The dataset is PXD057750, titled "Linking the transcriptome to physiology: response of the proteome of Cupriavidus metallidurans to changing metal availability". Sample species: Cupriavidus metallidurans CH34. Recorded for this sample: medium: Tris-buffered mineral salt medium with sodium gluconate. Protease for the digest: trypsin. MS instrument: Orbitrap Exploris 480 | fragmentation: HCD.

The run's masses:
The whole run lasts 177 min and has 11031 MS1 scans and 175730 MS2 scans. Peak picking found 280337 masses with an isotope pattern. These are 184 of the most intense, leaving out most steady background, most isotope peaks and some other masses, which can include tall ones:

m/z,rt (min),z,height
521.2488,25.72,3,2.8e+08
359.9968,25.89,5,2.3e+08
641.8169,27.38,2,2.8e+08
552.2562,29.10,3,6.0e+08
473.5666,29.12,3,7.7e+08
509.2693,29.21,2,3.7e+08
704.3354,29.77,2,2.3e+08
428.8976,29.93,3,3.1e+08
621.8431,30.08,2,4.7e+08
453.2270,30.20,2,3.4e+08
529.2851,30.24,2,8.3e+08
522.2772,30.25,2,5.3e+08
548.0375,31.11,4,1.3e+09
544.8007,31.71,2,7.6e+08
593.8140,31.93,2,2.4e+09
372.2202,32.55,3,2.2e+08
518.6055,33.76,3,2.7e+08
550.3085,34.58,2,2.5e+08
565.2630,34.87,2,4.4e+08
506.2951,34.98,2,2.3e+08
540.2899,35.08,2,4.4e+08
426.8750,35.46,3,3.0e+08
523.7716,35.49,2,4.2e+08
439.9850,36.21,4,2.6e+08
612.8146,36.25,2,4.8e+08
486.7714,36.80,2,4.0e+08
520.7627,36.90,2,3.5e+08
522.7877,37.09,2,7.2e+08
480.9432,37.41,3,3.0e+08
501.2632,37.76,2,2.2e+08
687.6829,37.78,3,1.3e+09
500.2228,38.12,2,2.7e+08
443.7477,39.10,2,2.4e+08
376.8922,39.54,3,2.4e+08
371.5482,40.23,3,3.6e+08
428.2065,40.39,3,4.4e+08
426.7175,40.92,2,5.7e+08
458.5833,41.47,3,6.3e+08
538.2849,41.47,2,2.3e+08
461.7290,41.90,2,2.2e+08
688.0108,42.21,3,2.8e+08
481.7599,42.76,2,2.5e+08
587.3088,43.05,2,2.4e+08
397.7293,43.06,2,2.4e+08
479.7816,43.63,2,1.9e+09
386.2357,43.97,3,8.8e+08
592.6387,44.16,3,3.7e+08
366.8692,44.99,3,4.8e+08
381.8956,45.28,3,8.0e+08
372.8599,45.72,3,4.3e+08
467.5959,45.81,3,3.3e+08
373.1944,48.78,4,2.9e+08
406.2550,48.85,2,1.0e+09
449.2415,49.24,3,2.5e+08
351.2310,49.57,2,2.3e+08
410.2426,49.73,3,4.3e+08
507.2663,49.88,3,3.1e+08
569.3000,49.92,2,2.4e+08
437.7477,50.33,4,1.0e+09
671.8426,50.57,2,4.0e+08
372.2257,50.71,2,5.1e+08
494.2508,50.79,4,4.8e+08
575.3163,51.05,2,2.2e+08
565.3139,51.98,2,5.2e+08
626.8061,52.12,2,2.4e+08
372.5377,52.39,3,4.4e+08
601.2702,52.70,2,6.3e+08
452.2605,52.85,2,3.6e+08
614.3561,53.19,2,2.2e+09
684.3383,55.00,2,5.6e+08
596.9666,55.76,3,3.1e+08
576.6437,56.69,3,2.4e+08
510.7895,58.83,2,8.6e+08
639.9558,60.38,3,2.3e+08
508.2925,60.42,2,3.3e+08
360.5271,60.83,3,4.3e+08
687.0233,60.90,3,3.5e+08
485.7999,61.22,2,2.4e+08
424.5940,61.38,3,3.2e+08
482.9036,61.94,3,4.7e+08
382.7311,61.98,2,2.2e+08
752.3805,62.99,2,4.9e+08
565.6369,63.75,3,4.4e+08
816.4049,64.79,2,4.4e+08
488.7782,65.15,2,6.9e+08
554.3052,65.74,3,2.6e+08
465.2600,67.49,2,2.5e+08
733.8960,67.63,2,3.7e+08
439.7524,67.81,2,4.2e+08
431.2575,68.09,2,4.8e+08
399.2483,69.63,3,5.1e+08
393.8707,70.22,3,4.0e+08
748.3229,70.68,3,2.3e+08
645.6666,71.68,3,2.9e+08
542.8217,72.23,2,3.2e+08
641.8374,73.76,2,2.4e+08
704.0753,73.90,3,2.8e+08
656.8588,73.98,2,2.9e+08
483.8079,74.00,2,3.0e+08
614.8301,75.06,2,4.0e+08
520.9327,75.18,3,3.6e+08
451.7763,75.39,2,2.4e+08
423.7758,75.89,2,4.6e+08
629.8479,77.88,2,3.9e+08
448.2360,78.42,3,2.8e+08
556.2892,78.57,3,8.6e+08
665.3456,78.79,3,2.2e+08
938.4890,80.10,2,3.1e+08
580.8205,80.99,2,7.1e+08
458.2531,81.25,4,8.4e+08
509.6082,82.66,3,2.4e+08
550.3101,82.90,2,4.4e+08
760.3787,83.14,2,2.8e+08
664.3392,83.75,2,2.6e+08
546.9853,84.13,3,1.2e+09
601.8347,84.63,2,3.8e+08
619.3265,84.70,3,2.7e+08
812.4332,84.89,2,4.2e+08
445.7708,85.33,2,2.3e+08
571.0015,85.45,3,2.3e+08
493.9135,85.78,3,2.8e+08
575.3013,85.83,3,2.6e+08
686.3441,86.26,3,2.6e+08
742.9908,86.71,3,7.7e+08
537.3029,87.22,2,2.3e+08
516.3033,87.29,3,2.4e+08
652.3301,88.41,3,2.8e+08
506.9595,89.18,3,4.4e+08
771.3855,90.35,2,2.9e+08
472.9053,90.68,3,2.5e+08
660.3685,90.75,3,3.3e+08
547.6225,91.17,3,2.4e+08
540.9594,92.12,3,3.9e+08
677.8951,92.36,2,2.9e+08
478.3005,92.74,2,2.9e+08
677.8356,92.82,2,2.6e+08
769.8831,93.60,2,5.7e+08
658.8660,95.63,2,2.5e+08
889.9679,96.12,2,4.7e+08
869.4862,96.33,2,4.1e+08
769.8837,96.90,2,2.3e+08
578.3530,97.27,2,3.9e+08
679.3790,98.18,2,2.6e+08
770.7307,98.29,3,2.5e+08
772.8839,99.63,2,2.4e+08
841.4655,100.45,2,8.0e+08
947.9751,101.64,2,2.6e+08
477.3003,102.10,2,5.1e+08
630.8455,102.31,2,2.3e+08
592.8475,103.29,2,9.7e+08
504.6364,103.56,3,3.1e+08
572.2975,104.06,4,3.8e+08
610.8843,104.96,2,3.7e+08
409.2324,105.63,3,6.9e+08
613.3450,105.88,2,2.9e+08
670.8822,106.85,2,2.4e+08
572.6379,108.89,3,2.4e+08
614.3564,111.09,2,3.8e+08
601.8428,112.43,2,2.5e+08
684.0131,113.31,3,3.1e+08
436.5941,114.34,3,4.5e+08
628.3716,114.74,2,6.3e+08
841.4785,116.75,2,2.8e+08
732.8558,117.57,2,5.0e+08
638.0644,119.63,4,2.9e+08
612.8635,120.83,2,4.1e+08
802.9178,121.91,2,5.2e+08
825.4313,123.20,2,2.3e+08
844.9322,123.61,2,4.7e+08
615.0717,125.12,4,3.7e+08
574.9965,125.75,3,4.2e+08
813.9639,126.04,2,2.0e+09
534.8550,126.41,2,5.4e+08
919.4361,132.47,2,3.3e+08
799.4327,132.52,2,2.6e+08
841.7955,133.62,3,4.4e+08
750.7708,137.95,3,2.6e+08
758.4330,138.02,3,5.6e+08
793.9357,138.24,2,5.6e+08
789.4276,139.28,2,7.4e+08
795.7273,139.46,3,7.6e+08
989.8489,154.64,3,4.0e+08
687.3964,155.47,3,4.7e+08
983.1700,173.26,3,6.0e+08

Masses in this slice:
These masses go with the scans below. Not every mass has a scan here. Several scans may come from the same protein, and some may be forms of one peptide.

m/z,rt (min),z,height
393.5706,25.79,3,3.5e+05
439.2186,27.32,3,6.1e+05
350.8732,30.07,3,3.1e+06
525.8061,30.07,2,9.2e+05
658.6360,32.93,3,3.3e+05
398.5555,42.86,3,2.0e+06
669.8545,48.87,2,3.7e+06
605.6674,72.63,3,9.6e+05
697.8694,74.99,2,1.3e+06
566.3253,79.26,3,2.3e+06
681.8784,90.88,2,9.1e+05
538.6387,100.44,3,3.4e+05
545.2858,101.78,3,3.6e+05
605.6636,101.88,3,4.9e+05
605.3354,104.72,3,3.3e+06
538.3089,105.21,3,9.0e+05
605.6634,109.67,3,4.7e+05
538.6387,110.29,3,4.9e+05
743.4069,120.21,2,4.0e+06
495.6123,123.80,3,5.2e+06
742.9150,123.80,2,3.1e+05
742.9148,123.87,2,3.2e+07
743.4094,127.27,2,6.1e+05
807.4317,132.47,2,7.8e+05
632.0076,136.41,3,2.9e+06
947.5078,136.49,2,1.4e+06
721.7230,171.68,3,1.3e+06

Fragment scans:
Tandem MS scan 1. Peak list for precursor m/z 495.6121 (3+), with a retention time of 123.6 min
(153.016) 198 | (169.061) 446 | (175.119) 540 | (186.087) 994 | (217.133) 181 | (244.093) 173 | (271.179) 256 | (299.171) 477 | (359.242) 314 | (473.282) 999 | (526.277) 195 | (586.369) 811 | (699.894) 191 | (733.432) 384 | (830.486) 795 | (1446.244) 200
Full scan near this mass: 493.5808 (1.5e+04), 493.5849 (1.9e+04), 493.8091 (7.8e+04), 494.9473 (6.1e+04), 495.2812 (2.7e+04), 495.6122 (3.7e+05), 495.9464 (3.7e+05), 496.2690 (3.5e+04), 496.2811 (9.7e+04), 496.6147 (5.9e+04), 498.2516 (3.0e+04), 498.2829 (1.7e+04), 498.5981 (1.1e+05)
Fragment matches:
* 169.061 = b2-17
* 175.119 = y1
* 186.087 = b2
* 244.093 = int(QD)
* 271.179 = a3
* 299.171 = b3
* 359.242 = y3
* 473.282 = y4
* 586.369 = y5
* 733.432 = y6
* 830.486 = y7
Top candidate: GQLLQDPFLNALR (0.99)
From: RNA-binding protein Hfq (hfq, Q1LLJ6)

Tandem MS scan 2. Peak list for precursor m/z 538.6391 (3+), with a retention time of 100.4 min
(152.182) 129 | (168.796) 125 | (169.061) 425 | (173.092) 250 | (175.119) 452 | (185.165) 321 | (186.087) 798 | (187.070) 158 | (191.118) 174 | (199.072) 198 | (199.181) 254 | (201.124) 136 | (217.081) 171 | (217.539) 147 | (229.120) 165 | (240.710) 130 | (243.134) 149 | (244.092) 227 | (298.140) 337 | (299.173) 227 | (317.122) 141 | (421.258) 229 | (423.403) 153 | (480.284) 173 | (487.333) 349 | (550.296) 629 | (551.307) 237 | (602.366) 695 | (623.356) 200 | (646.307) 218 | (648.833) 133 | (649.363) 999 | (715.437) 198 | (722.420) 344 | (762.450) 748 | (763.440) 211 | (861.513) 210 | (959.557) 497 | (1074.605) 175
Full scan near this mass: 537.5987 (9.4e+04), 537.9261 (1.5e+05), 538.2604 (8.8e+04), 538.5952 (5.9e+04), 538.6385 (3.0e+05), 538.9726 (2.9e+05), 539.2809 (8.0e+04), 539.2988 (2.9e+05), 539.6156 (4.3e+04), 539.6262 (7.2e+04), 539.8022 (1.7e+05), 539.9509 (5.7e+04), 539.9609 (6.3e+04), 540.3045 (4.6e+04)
Compared with scan 1, the neutral mass is about 129.08 Da heavier. Recurring here: that scan's b2 and b3. Shifted by that mass: scan 1's y4 to 602.366 (y5 here), y5 to 715.437 (y6 here), y7 to 959.557 (y8 here).
Fragment matches:
* 169.061 = b2-17
* 186.087 = b2
* 299.173 = b3
* 480.284 = y8^2+
* 487.333 = y4
* 602.366 = y5
* 649.363 = y11-18^2+
* 715.437 = y6
* 959.557 = y8
* 1074.605 = y9
Top candidate: GQLLQDPFLN[Deamidated]ALRK (0.99)
From: RNA-binding protein Hfq (hfq, Q1LLJ6)

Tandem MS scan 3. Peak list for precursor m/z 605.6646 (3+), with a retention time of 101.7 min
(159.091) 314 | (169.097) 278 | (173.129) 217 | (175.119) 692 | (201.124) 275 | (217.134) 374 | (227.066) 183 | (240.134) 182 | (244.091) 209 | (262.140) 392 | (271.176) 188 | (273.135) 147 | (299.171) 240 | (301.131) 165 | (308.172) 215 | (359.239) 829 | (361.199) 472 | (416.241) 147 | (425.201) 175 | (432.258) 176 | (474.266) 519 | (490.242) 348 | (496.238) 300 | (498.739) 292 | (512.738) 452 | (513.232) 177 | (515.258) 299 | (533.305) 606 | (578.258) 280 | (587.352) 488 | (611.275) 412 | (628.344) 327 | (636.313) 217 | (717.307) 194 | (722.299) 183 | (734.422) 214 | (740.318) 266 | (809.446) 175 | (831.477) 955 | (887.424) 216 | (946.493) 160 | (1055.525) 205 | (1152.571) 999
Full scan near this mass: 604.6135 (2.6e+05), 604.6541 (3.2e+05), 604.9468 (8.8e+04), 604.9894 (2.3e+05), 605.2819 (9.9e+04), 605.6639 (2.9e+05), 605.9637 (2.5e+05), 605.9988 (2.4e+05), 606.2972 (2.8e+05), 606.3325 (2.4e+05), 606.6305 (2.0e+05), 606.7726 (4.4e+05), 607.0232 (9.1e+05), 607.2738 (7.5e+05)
Fragment matches:
* 175.119 = y1
* 271.176 = y2-17
* 299.171 = int(GQL)
* 359.239 = y3
* 416.241 = y7^2+
* 474.266 = y4
* 515.258 = b5
* 587.352 = y5
* 628.344 = b6
* 734.422 = y6
* 831.477 = y7
* 946.493 = y8
Top candidate: SNKGQLLQDPFLN[Deamidated]ALR (0.99)
From: RNA-binding protein Hfq (hfq, Q1LLJ6)

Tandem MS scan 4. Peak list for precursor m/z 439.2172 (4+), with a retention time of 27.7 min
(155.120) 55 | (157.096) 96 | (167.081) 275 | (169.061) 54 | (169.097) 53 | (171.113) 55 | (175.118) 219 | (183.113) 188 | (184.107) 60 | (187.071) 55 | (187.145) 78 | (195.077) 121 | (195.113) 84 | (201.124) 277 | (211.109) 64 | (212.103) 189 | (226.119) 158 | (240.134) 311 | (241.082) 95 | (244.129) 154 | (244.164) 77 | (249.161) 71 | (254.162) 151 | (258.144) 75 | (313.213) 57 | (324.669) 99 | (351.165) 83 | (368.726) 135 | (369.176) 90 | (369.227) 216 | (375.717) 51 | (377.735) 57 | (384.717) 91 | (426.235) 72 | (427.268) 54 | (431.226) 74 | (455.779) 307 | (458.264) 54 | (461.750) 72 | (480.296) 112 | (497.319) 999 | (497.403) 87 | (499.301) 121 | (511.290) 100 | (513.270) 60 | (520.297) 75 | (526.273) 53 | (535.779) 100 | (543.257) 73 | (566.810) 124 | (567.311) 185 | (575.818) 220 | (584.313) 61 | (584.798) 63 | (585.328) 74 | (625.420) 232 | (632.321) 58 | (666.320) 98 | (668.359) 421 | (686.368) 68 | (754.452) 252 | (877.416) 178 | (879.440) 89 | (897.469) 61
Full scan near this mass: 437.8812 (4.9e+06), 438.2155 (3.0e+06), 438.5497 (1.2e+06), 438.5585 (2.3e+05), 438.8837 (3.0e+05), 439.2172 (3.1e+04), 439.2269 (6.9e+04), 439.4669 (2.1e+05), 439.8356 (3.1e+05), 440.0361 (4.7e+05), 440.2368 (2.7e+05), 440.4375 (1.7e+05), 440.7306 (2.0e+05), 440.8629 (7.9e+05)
Fragment matches: none made
Top candidate: no confident match

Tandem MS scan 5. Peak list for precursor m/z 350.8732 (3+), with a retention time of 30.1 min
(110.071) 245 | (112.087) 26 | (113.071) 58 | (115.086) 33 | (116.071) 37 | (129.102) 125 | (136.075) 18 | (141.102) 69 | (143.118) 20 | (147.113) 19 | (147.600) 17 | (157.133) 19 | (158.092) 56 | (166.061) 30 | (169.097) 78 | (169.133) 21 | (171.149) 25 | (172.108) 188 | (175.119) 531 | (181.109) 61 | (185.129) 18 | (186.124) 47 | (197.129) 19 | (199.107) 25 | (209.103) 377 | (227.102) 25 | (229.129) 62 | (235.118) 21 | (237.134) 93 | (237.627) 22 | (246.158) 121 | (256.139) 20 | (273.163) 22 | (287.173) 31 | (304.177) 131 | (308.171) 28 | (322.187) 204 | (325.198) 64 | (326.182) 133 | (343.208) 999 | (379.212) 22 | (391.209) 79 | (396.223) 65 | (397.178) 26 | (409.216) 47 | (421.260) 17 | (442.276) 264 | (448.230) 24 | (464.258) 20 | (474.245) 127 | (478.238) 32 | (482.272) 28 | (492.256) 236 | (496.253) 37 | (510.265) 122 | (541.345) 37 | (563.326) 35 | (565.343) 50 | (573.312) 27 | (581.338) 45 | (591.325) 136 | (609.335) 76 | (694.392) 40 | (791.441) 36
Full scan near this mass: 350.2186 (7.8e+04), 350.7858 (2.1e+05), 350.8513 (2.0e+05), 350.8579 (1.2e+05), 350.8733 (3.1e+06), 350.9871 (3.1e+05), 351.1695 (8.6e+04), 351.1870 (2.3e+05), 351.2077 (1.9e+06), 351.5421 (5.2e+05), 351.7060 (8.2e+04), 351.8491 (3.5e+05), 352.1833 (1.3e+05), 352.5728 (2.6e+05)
Fragment matches:
* 110.071 = imm. H
* 112.087 = imm. R-17
* 141.102 = int(PA-28)
* 157.133 = int(AI-28)
* 158.092 = y1-17
* 169.097 = int(PA)
* 169.133 = int(VP-28)
* 172.108 = y3^2+
* 175.119 = y1
* 181.109 = a2
* 185.129 = int(AI)
* 197.129 = int(VP)
* 209.103 = b2
* 229.129 = y2-17
* 246.158 = y2
* 304.177 = b3-18
* 322.187 = b3
* 325.198 = y3-18
* 326.182 = y3-17
* 343.208 = y3
* 391.209 = b4-18
* 409.216 = b4
* 442.276 = y4
* 482.272 = a5
* 492.256 = b5-18
* 510.265 = b5
* 541.345 = y5
* 581.338 = a6
* 591.325 = b6-18
* 609.335 = b6
Top candidate: HAISTVVPAR (0.99)
From: RNA-binding protein Hfq (hfq, Q1LLJ6)

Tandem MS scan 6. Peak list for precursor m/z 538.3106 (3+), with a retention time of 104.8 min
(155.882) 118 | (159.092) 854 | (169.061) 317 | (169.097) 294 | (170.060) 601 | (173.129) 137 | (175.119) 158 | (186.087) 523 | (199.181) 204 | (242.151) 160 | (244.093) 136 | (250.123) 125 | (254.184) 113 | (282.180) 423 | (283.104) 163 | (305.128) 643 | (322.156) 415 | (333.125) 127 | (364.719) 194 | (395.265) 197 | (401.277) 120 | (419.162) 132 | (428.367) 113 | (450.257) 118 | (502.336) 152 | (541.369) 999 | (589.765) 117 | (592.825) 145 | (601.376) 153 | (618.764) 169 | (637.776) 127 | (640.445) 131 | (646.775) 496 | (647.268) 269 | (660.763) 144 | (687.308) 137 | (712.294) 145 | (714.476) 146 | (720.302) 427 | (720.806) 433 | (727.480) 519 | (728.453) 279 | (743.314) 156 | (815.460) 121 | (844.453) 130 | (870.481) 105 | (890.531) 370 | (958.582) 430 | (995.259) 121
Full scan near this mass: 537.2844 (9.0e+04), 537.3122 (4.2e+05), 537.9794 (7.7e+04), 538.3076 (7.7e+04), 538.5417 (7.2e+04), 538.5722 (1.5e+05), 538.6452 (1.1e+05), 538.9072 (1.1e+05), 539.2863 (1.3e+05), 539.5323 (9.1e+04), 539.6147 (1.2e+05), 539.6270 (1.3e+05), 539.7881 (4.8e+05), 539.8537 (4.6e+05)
Compared with scan 2, this peptide measures about 0.99 Da lighter. The peaks in common include that scan's b2. Moved by the same mass: scan 2's y5 to 601.376, y8 to 958.582.
Fragment matches:
* 169.061 = b2-17
* 186.087 = b2
* 592.825 = y10-17^2+
* 601.376 = y5
* 714.476 = y6
* 958.582 = y8
Top candidate: GQLLQDPFLNALRK (0.70) or anything else (0.30)
From: RNA-binding protein Hfq (hfq, Q1LLJ6), if the peptide is right

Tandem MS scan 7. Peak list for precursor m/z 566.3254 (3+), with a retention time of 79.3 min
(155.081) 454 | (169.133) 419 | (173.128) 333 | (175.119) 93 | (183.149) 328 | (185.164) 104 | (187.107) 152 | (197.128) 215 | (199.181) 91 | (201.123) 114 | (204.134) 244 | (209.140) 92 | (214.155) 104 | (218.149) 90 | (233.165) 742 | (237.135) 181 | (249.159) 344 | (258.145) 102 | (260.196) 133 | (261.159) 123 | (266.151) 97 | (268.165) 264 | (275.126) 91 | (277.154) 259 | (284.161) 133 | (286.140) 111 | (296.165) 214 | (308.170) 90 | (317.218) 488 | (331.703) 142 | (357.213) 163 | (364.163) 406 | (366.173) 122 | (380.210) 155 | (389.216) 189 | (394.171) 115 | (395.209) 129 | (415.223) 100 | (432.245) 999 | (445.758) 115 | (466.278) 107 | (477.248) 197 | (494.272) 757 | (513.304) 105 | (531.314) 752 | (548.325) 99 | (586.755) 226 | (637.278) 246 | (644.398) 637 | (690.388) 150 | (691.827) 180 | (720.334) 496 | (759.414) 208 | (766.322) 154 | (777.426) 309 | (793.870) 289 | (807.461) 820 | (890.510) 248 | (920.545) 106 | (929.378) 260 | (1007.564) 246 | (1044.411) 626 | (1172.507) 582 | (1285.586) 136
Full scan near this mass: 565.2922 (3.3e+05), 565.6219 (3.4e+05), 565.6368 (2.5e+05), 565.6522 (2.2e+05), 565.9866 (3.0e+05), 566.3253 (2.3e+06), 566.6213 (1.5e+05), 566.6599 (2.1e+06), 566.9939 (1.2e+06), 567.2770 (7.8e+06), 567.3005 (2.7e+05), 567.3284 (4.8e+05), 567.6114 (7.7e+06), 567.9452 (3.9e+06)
Fragment matches:
* 169.133 = int(VP-28)
* 173.128 = int(SI-28)
* 187.107 = int(VS)
* 197.128 = int(VP)
* 201.123 = int(SI)
* 209.140 = int(HV-28)
* 237.135 = int(HV)
* 249.159 = int(IY-28)
* 258.145 = b2
* 260.196 = y2
* 266.151 = int(PVS-18)
* 277.154 = int(IY)
* 284.161 = int(PVS)
* 286.140 = int(N[Deamidated]GI)
* 296.165 = b5^2+
* 317.218 = y3
* 380.210 = b7-18^2+
* 389.216 = b7^2+
* 432.245 = y4
* 445.758 = b8^2+
* 466.278 = a4
* 477.248 = b4-17
* 494.272 = b4
* 531.314 = y5
* 644.398 = y6
* 690.388 = b6
* 759.414 = b7-18
* 777.426 = b7
* 807.461 = y7
* 890.510 = b8
* 920.545 = y8
Top candidate: KEHVPVSIYLVN[Deamidated]GIK (0.99)
From: RNA-binding protein Hfq (hfq, Q1LLJ6)

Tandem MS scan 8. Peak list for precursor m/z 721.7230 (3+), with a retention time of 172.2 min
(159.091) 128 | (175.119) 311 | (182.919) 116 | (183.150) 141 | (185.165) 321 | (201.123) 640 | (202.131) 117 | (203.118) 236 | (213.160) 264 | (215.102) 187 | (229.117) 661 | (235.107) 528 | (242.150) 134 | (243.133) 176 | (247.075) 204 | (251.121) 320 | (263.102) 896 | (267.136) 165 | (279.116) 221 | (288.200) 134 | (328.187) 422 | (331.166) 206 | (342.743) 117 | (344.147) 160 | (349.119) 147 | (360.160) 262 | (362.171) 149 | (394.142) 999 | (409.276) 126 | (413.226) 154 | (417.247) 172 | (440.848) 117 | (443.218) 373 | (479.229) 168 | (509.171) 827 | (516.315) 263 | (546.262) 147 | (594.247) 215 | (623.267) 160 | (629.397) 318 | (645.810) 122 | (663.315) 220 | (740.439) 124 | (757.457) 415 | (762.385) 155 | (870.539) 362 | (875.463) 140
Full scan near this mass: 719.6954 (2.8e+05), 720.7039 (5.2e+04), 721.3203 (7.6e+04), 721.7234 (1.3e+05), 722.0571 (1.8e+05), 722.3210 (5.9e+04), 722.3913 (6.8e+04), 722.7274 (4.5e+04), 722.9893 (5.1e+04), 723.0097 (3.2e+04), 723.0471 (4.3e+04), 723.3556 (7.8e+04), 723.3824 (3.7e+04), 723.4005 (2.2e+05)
Fragment matches:
* 175.119 = y1
* 201.123 = a2
* 229.117 = b2
* 288.200 = y2
* 417.247 = y3
* 516.315 = y4
* 629.397 = y5
* 740.439 = y6-17
* 757.457 = y6
* 870.539 = y7
Top candidate: IDYTDVGTLESVLQIVELR (0.90)
From: Transcriptional regulator, GntR-family (Rmet_1834, Q1LMB3)

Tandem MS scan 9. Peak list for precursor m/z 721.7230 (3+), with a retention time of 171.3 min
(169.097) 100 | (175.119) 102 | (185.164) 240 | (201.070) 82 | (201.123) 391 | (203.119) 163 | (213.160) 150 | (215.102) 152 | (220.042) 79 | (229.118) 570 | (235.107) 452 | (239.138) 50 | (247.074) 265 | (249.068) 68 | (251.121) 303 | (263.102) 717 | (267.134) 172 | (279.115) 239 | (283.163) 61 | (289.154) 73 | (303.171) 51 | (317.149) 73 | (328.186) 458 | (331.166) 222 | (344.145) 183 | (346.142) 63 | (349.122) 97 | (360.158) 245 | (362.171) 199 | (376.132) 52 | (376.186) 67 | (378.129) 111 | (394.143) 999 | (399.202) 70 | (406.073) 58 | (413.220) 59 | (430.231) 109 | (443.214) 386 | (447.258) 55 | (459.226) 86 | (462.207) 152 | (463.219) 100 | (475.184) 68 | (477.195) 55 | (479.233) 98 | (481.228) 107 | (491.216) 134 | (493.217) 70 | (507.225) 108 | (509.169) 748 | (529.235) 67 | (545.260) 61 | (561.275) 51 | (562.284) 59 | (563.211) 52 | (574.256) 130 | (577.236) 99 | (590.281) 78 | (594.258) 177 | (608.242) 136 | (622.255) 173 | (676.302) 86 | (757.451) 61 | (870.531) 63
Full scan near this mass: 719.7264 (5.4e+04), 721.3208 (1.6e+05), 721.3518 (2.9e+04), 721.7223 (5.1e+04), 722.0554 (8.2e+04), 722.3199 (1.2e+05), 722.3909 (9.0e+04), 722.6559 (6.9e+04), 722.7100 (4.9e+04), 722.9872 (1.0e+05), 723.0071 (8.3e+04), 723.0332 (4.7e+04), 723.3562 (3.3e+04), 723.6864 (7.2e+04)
Same precursor as scan 8. Shared peaks include that scan's b2, y1, y6 and y7.
Fragment matches:
* 175.119 = y1
* 201.123 = a2
* 229.118 = b2
* 757.451 = y6
* 870.531 = y7
Top candidate: IDYTDVGTLESVLQIVELR (0.60) or anything else (0.40)
From: Transcriptional regulator, GntR-family (Rmet_1834, Q1LMB3), if the peptide is right

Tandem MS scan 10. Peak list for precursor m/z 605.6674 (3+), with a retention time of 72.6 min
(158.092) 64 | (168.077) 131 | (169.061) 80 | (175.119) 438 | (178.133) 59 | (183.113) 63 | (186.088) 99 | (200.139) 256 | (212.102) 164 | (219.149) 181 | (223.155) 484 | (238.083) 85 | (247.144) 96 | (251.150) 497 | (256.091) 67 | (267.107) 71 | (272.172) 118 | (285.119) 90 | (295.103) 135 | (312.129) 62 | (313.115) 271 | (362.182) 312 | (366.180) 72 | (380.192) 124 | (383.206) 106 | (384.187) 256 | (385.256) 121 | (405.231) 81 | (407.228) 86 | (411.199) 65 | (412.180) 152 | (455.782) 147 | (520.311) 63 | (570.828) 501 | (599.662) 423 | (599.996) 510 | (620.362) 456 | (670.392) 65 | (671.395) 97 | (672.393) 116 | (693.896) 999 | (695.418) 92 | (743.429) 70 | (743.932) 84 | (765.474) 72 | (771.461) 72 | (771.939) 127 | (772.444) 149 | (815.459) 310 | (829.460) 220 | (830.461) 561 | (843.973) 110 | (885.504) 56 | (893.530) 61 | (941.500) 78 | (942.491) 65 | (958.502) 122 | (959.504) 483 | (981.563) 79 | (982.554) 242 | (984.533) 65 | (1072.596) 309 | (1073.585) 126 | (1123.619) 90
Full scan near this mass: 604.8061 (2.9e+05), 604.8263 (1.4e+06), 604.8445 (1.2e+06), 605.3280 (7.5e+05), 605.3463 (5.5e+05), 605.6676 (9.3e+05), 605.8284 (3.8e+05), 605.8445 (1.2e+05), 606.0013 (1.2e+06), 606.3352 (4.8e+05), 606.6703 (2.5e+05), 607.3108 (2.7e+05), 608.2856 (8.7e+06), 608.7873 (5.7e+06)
Fragment matches:
* 158.092 = a2
* 168.077 = b2-18
* 169.061 = b2-17
* 175.119 = y1
* 186.088 = b2
* 219.149 = int(VF-28)
* 247.144 = int(VF)
* 256.091 = b3-17
* 312.129 = b4-18
* 313.115 = b4-17
* 385.256 = y3
* 411.199 = b5-18
* 412.180 = b5-17
* 455.782 = y8^2+
* 570.828 = y10^2+
* 599.662 = p-18^3+
* 599.996 = p-17^3+
* 620.362 = y11^2+
* 693.896 = y12^2+
* 743.429 = y13^2+
* 743.932 = y13^2+ iso1
* 765.474 = y7-17
* 771.939 = y14^2+
* 772.444 = y14^2+ iso1
* 815.459 = y15^2+
* 843.973 = y16^2+
* 893.530 = y8-17
* 1123.619 = y10-17
Top candidate: QGSGVFVTEQAGIRPLR (0.99)
From: Transcriptional regulator, GntR-family (Rmet_1834, Q1LMB3)

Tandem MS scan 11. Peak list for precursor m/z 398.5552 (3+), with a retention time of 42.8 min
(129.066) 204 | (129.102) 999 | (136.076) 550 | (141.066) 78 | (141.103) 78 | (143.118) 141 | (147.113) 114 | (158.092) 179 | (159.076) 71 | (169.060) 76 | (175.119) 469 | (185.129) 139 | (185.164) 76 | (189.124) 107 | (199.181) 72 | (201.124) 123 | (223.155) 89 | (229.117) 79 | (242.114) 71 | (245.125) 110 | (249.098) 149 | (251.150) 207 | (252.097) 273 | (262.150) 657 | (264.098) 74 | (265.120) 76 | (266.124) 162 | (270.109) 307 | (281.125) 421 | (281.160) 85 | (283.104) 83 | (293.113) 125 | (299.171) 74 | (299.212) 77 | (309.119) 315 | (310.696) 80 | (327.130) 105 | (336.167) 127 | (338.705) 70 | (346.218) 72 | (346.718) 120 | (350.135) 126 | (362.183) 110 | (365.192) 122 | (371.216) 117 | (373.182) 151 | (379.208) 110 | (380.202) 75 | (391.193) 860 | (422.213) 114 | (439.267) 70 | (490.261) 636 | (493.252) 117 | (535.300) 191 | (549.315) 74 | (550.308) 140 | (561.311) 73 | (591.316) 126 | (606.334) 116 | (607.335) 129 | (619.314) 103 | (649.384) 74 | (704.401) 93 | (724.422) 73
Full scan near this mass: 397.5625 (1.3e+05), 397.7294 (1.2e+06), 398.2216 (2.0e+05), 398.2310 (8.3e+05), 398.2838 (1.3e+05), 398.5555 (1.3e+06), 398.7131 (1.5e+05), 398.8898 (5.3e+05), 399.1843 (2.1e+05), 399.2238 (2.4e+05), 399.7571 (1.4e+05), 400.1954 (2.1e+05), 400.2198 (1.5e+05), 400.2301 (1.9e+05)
Fragment matches:
* 136.076 = imm. Y
* 158.092 = y1-17
* 175.119 = y1
* 245.125 = y2-17
* 262.150 = y2
* 350.135 = int(YEG)
* 373.182 = y3-18
* 391.193 = y3
* 490.261 = y4
* 591.316 = b5
* 704.401 = b6
Top candidate: LKYEGLVESR (0.99)
From: Transcriptional regulator, GntR-family (Rmet_1834, Q1LMB3)

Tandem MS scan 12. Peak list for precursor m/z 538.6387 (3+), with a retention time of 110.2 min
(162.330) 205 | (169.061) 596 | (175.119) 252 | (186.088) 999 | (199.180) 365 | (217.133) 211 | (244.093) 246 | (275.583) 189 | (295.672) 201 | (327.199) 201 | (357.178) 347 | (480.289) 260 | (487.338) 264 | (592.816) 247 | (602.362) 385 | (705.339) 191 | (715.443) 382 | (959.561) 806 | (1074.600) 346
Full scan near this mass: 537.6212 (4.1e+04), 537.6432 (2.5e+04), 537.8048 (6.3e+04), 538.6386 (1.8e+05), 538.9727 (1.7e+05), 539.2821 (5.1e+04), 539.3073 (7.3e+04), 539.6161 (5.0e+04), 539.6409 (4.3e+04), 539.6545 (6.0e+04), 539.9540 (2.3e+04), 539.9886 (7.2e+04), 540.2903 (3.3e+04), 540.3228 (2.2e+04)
Same precursor as scan 2, but 10 min later. Shared peaks include scan 2's b2, y4, y5, y6, y8, y8^2+ and y9.
Fragment matches:
* 169.061 = b2-17
* 186.088 = b2
* 244.093 = int(QD)
* 357.178 = int(LQD)
* 480.289 = y8^2+
* 487.338 = y4
* 592.816 = y10-18^2+
* 602.362 = y5
* 715.443 = y6
* 959.561 = y8
* 1074.600 = y9
Top candidate: GQLLQDPFLN[Deamidated]ALRK (0.90)
From: RNA-binding protein Hfq (hfq, Q1LLJ6)

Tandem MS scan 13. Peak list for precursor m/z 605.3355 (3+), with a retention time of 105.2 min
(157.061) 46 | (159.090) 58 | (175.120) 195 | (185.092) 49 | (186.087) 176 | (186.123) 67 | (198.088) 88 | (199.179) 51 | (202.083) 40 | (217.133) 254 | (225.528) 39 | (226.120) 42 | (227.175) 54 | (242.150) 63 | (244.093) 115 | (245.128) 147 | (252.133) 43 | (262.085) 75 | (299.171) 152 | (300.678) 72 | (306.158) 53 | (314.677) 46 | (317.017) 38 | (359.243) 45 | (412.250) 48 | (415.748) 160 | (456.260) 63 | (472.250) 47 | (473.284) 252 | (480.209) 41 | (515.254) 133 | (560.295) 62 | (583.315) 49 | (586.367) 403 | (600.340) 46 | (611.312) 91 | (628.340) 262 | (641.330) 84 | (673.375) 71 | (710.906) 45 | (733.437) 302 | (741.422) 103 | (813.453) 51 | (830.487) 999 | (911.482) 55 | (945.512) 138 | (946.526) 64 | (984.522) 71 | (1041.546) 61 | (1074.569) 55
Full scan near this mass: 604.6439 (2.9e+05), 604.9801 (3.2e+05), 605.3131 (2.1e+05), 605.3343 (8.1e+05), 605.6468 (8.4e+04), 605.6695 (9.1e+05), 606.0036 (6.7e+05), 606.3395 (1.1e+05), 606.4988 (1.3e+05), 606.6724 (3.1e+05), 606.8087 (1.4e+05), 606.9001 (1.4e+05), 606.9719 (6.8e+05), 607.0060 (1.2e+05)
Against scan 3, this peptide measures about 0.99 Da lighter. The peaks in common include that scan's b5, b6, y1 and y3. Shifted by that mass, divided by the ion's charge: scan 3's y4 to 473.284, y5 to 586.367, y6 to 733.437, y7 to 830.487, y7^2+ to 415.748.
Fragment matches:
* 175.120 = y1
* 186.087 = int(GQ)
* 186.123 = int(KG)
* 199.179 = int(LL-28)
* 202.083 = b2
* 217.133 = int(PF-28)
* 227.175 = int(LL)
* 242.150 = int(QL)
* 244.093 = int(QD)
* 245.128 = int(PF)
* 299.171 = int(GQL)
* 306.158 = b6-17^2+
* 314.677 = b6^2+
* 359.243 = y3
* 415.748 = y7^2+
* 456.260 = y4-17
* 473.284 = y4
* 515.254 = b5
* 586.367 = y5
* 611.312 = b6-17
* 628.340 = b6
* 733.437 = y6
* 741.422 = b7
* 813.453 = y7-17
* 830.487 = y7
* 945.512 = y8
* 984.522 = b9
Top candidate: SNKGQLLQDPFLNALR (0.99)
From: RNA-binding protein Hfq (hfq, Q1LLJ6)

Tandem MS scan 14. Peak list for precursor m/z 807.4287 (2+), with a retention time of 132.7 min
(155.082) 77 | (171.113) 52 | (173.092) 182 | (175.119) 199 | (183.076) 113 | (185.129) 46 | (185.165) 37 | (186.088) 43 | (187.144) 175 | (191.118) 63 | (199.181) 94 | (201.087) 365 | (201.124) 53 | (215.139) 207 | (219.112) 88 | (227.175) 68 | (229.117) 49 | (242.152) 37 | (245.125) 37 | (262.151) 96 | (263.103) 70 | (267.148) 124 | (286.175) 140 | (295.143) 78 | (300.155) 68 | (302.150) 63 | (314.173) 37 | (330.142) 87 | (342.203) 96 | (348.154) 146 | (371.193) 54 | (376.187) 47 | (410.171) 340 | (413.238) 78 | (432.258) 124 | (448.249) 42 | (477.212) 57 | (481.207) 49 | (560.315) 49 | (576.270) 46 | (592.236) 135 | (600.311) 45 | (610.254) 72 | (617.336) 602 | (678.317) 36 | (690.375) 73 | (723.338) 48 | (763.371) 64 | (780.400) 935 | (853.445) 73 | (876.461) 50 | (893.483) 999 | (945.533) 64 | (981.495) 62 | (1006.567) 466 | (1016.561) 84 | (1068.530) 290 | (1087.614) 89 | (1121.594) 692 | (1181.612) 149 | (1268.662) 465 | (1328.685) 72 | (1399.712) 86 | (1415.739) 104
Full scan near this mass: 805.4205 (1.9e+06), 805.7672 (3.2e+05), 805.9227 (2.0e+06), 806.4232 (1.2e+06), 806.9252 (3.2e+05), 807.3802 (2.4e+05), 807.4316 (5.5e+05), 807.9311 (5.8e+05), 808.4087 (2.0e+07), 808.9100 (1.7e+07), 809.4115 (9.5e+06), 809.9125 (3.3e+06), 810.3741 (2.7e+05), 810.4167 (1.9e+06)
Fragment matches:
* 175.119 = y1
* 187.144 = a2
* 215.139 = b2
* 286.175 = b3
* 448.249 = y4
* 690.375 = y6
* 853.445 = y7
* 981.495 = y8
* 1068.530 = y9
* 1181.612 = y10
* 1328.685 = y11
* 1399.712 = y12
Top candidate: TLAFLSQYLETATR (0.99)
From: Transcriptional regulator, GntR-family (Rmet_1834, Q1LMB3)

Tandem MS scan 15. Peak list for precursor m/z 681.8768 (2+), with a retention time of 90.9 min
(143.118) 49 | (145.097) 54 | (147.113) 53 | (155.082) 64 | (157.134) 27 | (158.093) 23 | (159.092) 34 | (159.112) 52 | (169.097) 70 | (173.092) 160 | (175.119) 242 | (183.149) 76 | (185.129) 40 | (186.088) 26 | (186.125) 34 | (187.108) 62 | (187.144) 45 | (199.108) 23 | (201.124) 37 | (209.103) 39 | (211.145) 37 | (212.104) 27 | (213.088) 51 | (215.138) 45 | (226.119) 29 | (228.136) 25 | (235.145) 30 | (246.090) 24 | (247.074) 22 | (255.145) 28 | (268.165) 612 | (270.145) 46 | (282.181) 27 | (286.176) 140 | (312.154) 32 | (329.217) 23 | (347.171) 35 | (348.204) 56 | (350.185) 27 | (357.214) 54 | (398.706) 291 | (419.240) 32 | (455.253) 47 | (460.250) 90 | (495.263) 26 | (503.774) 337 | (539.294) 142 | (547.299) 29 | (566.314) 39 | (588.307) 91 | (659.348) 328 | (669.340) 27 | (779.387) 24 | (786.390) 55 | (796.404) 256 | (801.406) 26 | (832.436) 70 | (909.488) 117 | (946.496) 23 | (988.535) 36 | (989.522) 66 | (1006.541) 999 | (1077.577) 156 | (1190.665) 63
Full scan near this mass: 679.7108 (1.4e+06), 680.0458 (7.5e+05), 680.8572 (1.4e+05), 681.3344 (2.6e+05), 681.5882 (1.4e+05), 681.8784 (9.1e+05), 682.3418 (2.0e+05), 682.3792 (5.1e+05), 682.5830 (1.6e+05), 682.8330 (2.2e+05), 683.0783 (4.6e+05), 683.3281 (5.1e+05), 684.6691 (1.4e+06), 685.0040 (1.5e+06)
Fragment matches: none made
Top candidate: no reliable match

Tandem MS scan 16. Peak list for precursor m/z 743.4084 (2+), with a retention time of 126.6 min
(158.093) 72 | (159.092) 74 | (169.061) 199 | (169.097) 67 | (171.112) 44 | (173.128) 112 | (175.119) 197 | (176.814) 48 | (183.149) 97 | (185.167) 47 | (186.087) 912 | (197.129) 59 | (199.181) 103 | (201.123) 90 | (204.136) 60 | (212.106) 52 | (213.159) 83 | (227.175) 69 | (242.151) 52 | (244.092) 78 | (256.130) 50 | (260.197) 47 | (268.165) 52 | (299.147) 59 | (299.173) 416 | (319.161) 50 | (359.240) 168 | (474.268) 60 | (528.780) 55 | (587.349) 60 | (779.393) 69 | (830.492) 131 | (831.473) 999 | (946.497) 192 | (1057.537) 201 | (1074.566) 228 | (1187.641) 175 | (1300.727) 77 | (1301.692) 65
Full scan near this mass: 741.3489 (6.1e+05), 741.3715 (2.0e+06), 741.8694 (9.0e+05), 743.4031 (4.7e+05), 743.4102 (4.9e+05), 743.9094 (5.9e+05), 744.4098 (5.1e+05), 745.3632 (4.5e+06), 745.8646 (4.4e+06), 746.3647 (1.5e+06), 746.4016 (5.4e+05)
Compared with scan 1, this peptide measures about 0.99 Da heavier. Recurring here: scan 1's b2, b3, y1 and y3. Moved by the same mass: scan 1's y4 to 474.268, y5 to 587.349, y7 to 831.473.
Fragment matches:
* 158.093 = a2
* 169.061 = b2-17
* 175.119 = y1
* 186.087 = b2
* 199.181 = int(LL-28)
* 227.175 = int(LL)
* 242.151 = int(QL)
* 244.092 = int(QD)
* 299.173 = b3
* 359.240 = y3
* 474.268 = y4
* 528.780 = y9-18^2+
* 587.349 = y5
* 831.473 = y7
* 946.497 = y8
* 1057.537 = y9-17
* 1074.566 = y9
* 1187.641 = y10
* 1300.727 = y11
Top candidate: GQLLQDPFLN[Deamidated]ALR (0.99)
From: RNA-binding protein Hfq (hfq, Q1LLJ6)

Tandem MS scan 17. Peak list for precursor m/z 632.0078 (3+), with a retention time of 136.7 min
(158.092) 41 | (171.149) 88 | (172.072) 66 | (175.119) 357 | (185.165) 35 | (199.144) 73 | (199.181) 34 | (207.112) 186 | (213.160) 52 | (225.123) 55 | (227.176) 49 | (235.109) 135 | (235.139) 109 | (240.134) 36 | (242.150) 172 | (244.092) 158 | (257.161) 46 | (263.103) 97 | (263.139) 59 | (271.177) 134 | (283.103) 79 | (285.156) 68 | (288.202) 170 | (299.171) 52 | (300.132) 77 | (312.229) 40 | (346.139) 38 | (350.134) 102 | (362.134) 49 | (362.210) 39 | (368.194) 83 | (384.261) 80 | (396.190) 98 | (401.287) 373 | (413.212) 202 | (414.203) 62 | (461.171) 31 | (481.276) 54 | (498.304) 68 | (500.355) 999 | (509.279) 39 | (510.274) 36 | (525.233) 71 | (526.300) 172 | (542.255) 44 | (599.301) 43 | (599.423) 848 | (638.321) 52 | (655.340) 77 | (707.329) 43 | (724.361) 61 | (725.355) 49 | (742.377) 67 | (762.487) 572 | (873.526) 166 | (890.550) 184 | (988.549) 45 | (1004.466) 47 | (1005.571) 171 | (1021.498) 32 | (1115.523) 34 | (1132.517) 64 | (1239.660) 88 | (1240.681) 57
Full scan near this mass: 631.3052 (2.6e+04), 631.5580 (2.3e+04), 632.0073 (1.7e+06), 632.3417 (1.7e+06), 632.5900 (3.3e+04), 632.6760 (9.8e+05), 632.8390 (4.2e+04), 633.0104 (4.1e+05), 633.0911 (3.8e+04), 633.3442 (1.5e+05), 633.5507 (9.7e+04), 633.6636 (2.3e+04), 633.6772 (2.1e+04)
Fragment matches:
* 158.092 = y1-17
* 171.149 = int(VV-28)
* 172.072 = int(GN)
* 175.119 = y1
* 185.165 = int(VL-28)
* 199.144 = int(VV)
* 199.181 = int(LL-28)
* 207.112 = int(SF-28)
* 213.160 = int(VL)
* 225.123 = b2-17
* 227.176 = int(LL)
* 235.109 = int(SF)
* 242.150 = b2
* 244.092 = int(DQ)
* 263.103 = int(FD)
* 263.139 = int(YV)
* 271.177 = a3
* 285.156 = int(GNI)
* 288.202 = y2
* 299.171 = b3
* 300.132 = int(QGN)
* 312.229 = int(VVL)
* 350.134 = int(SFD)
* 384.261 = y3-17
* 396.190 = b4-17
* 401.287 = y3
* 413.212 = b4
* 498.304 = a5
* 500.355 = y4
* 526.300 = b5
* 599.423 = y5
* 655.340 = b6
* 724.361 = b7-18
* 742.377 = b7
* 762.487 = y6
* 873.526 = y7-17
* 890.550 = y7
* 988.549 = y8-17
* 1004.466 = b9
* 1005.571 = y8
* 1132.517 = b10
* 1239.660 = y10
Top candidate: LQGNIESFDQYVVLLR (0.99)
From: RNA-binding protein Hfq (hfq, Q1LLJ6)

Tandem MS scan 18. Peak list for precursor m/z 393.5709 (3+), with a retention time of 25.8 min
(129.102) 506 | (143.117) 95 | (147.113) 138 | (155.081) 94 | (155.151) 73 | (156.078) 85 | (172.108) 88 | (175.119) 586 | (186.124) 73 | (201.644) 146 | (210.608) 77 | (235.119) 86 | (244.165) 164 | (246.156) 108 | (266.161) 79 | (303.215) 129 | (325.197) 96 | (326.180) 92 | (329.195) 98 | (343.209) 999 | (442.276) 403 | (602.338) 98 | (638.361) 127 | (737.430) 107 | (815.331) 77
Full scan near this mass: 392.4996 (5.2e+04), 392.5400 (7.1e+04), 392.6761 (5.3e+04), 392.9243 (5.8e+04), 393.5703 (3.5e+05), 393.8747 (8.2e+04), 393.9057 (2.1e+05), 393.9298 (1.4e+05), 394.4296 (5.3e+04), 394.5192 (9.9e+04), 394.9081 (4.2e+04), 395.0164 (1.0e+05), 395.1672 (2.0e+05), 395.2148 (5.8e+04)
Against scan 5, this peptide measures about 128.09 Da heavier. Shared peaks include scan 5's y1, y2, y3, y3^2+ and y4. Shifted by that mass: scan 5's b5 to 638.361 (b6 here), b6 to 737.430 (b7 here).
Fragment matches:
* 172.108 = y3^2+
* 175.119 = y1
* 246.156 = y2
* 266.161 = b2
* 325.197 = y3-18
* 326.180 = y3-17
* 343.209 = y3
* 442.276 = y4
* 638.361 = b6
* 737.430 = b7
Top candidate: KHAISTVVPAR (0.99)
From: RNA-binding protein Hfq (hfq, Q1LLJ6)

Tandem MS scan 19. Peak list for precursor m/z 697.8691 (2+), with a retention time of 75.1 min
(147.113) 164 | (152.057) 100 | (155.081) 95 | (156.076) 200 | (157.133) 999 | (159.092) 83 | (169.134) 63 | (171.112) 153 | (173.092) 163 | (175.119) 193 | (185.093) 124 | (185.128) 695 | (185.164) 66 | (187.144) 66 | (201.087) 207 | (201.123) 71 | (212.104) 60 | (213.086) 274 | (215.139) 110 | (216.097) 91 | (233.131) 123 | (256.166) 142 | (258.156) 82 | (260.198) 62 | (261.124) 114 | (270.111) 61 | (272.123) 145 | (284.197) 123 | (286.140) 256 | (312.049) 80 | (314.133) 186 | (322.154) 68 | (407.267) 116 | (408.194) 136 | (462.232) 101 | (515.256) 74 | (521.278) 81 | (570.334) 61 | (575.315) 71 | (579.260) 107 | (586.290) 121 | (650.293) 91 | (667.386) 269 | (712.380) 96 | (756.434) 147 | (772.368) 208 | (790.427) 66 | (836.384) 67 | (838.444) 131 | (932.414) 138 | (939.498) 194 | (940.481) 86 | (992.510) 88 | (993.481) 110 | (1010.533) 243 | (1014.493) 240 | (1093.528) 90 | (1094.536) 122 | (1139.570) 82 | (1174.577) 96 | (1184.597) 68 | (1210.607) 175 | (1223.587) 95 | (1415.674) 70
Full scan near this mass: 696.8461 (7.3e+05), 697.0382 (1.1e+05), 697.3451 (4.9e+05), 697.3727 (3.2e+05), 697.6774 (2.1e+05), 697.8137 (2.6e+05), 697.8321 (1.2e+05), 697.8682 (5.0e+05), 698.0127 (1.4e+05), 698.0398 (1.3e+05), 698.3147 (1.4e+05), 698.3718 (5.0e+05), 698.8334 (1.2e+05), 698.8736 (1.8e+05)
Fragment matches:
* 147.113 = y1
* 157.133 = a2
* 185.128 = b2
* 256.166 = b3
* 260.198 = y2
* 272.123 = int(AEA)
* 407.267 = y3
* 408.194 = int(PYF)
* 521.278 = int(PYFL)
* 570.334 = y4
* 667.386 = y5
* 838.444 = y7
* 939.498 = y8
* 992.510 = y9-18
* 1010.533 = y9
* 1139.570 = y10
* 1210.607 = y11
Top candidate: AIAEATGNPYFLK (0.99)
From: Transcriptional regulator, GntR-family (Rmet_1834, Q1LMB3)

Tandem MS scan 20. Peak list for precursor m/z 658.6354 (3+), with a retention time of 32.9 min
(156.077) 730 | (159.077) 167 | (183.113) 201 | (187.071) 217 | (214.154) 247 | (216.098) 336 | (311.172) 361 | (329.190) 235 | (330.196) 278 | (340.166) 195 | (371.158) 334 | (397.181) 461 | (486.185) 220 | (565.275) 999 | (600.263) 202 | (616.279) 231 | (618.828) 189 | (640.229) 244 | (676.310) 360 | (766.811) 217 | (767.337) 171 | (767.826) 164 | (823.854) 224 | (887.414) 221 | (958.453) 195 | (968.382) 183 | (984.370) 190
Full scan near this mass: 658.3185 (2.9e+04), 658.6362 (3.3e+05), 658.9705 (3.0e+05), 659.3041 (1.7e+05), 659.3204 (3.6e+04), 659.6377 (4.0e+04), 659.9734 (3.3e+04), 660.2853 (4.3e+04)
Fragment matches:
* 156.077 = y1
* 159.077 = int(SA)
* 183.113 = b2-18
* 187.071 = int(GE)
* 216.098 = int(SQ)
* 311.172 = b3-18
* 340.166 = y3
* 397.181 = y4
* 565.275 = y6
* 616.279 = y13^2+
* 676.310 = y7-17
* 766.811 = y16^2+
* 887.414 = y9
* 958.453 = y10
Top candidate: LSQLGEDDSAAGHQPAGPSH (0.90)
From: Transcriptional regulator, GntR-family (Rmet_1834, Q1LMB3)

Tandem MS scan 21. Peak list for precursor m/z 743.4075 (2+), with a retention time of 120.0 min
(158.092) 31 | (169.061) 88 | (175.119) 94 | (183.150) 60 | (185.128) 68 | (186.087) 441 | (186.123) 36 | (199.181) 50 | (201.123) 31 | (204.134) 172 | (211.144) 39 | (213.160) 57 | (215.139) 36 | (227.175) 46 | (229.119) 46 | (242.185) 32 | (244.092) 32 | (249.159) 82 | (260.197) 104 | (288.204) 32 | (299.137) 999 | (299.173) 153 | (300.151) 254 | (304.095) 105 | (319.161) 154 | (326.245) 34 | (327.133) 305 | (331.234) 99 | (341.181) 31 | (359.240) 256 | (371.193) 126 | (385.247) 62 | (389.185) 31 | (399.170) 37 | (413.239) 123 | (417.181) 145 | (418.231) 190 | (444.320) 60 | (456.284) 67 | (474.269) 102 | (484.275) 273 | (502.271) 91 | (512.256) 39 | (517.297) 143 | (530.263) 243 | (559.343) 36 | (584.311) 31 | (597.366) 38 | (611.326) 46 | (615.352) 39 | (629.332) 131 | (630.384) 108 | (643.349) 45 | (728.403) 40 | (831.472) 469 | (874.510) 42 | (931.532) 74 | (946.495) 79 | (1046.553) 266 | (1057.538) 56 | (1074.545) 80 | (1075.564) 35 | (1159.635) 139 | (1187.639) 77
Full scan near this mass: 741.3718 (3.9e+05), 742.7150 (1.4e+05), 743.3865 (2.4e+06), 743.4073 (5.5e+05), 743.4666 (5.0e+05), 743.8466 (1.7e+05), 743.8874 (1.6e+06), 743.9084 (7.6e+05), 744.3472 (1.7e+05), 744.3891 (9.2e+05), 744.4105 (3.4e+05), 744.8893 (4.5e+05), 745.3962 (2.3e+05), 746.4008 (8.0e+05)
Same precursor as scan 16, but 7 min earlier. The peaks in common include scan 16's b3, y1, y3, y4, y7, y8, y9 and y10.
Fragment matches:
* 158.092 = a2
* 169.061 = b2-17
* 175.119 = y1
* 186.087 = b2
* 288.204 = y2
* 299.173 = b3
* 359.240 = y3
* 413.239 = int(LN[Deamidated]AL)
* 474.269 = y4
* 831.472 = y7
* 946.495 = y8
* 1057.538 = y9-17
* 1074.545 = y9
* 1187.639 = y10
Top candidate: GQLLQDPFLN[Deamidated]ALR (0.99)
From: RNA-binding protein Hfq (hfq, Q1LLJ6)

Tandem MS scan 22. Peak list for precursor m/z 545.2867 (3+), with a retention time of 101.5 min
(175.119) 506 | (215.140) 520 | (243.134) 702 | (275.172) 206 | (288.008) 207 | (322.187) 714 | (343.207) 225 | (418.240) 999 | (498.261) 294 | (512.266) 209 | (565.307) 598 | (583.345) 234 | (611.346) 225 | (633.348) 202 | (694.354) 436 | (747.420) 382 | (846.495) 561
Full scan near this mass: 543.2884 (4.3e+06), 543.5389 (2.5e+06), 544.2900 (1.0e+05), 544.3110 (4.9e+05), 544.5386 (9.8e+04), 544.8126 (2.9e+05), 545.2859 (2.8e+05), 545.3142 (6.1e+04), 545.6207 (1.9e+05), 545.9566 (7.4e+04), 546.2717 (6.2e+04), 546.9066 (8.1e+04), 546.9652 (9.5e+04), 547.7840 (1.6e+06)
Fragment matches:
* 175.119 = y1
* 343.207 = y3-18
* 418.240 = y4
* 512.266 = b5
* 565.307 = y5
* 583.345 = a6
* 611.346 = b6
* 694.354 = y6
Top candidate: LPTEAVLSEEFGVSR (0.90)
From: Transcriptional regulator, GntR-family (Rmet_1834, Q1LMB3)

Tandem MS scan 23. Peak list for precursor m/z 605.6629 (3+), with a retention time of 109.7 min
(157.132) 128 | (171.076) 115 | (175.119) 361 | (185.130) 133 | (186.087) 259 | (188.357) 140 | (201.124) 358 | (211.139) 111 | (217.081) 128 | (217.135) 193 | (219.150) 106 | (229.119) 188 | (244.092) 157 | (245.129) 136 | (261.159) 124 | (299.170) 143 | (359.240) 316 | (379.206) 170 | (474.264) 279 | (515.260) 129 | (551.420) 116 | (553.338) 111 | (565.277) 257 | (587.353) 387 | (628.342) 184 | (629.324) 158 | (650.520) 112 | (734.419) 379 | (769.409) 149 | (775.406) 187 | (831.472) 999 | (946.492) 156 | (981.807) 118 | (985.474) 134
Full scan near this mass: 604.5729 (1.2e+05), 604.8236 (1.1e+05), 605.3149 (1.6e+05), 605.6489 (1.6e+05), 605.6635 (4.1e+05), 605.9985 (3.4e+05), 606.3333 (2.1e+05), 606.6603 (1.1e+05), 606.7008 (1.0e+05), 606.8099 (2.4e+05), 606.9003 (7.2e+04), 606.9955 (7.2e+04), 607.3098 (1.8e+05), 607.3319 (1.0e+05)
Same precursor as scan 3, but 8 min later. The peaks in common include scan 3's b6, y1, y3, y4, y5, y6, y7 and y8.
Fragment matches:
* 157.132 = int(AL-28)
* 175.119 = y1
* 185.130 = int(AL)
* 186.087 = int(GQ)
* 217.135 = int(PF-28)
* 229.119 = y4-17^2+
* 244.092 = int(QD)
* 245.129 = int(PF)
* 261.159 = int(FL)
* 299.170 = int(GQL)
* 359.240 = y3
* 474.264 = y4
* 515.260 = b5
* 587.353 = y5
* 628.342 = b6
* 734.419 = y6
* 831.472 = y7
* 946.492 = y8
Top candidate: SNKGQLLQDPFLN[Deamidated]ALR (0.99)
From: RNA-binding protein Hfq (hfq, Q1LLJ6)

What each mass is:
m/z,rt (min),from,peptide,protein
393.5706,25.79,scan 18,KHAISTVVPAR,hfq
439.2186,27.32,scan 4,not assigned,-
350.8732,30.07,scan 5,HAISTVVPAR,hfq
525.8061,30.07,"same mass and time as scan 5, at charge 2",HAISTVVPAR,hfq
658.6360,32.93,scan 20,LSQLGEDDSAAGHQPAGPSH,"Transcriptional regulator, GntR-family (Q1LMB3)"
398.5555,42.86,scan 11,LKYEGLVESR,"Transcriptional regulator, GntR-family (Q1LMB3)"
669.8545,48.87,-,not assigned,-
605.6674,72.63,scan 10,QGSGVFVTEQAGIRPLR,"Transcriptional regulator, GntR-family (Q1LMB3)"
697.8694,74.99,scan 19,AIAEATGNPYFLK,"Transcriptional regulator, GntR-family (Q1LMB3)"
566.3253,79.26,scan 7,KEHVPVSIYLVN[Deamidated]GIK,hfq
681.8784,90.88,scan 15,not assigned,-
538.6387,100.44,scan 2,GQLLQDPFLN[Deamidated]ALRK,hfq
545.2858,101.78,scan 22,LPTEAVLSEEFGVSR,"Transcriptional regulator, GntR-family (Q1LMB3)"
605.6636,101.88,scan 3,SNKGQLLQDPFLN[Deamidated]ALR,hfq
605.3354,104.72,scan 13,SNKGQLLQDPFLNALR,hfq
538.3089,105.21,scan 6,GQLLQDPFLNALRK (uncertain),"hfq, if the peptide is right"
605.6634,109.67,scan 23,SNKGQLLQDPFLN[Deamidated]ALR,hfq
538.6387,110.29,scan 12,GQLLQDPFLN[Deamidated]ALRK,hfq
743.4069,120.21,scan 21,GQLLQDPFLN[Deamidated]ALR,hfq
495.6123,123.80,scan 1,GQLLQDPFLNALR,hfq
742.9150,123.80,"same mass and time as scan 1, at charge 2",GQLLQDPFLNALR,hfq
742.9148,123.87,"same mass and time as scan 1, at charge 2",GQLLQDPFLNALR,hfq
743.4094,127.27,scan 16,GQLLQDPFLN[Deamidated]ALR,hfq
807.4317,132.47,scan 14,TLAFLSQYLETATR,"Transcriptional regulator, GntR-family (Q1LMB3)"
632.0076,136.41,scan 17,LQGNIESFDQYVVLLR,hfq
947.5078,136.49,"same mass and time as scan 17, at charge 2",LQGNIESFDQYVVLLR,hfq
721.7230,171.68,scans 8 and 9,IDYTDVGTLESVLQIVELR,"Transcriptional regulator, GntR-family (Q1LMB3)"

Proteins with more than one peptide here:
- Scans 1, 2, 3, 5, 7, 12, 13, 16, 17, 18, 21 and 23: 7 peptides of RNA-binding protein Hfq (hfq, Q1LLJ6). These scans cover residues 2-48 and 57-67 of its 79 residues. Scan 6 may belong here too.
- Scans 8, 10, 11, 14, 19, 20 and 22: 7 peptides of Transcriptional regulator, GntR-family (Rmet_1834, Q1LMB3). These scans cover residues 33-47, 57-102, 152-178 and 228-247 of its 247 residues. Scan 9 may belong here too.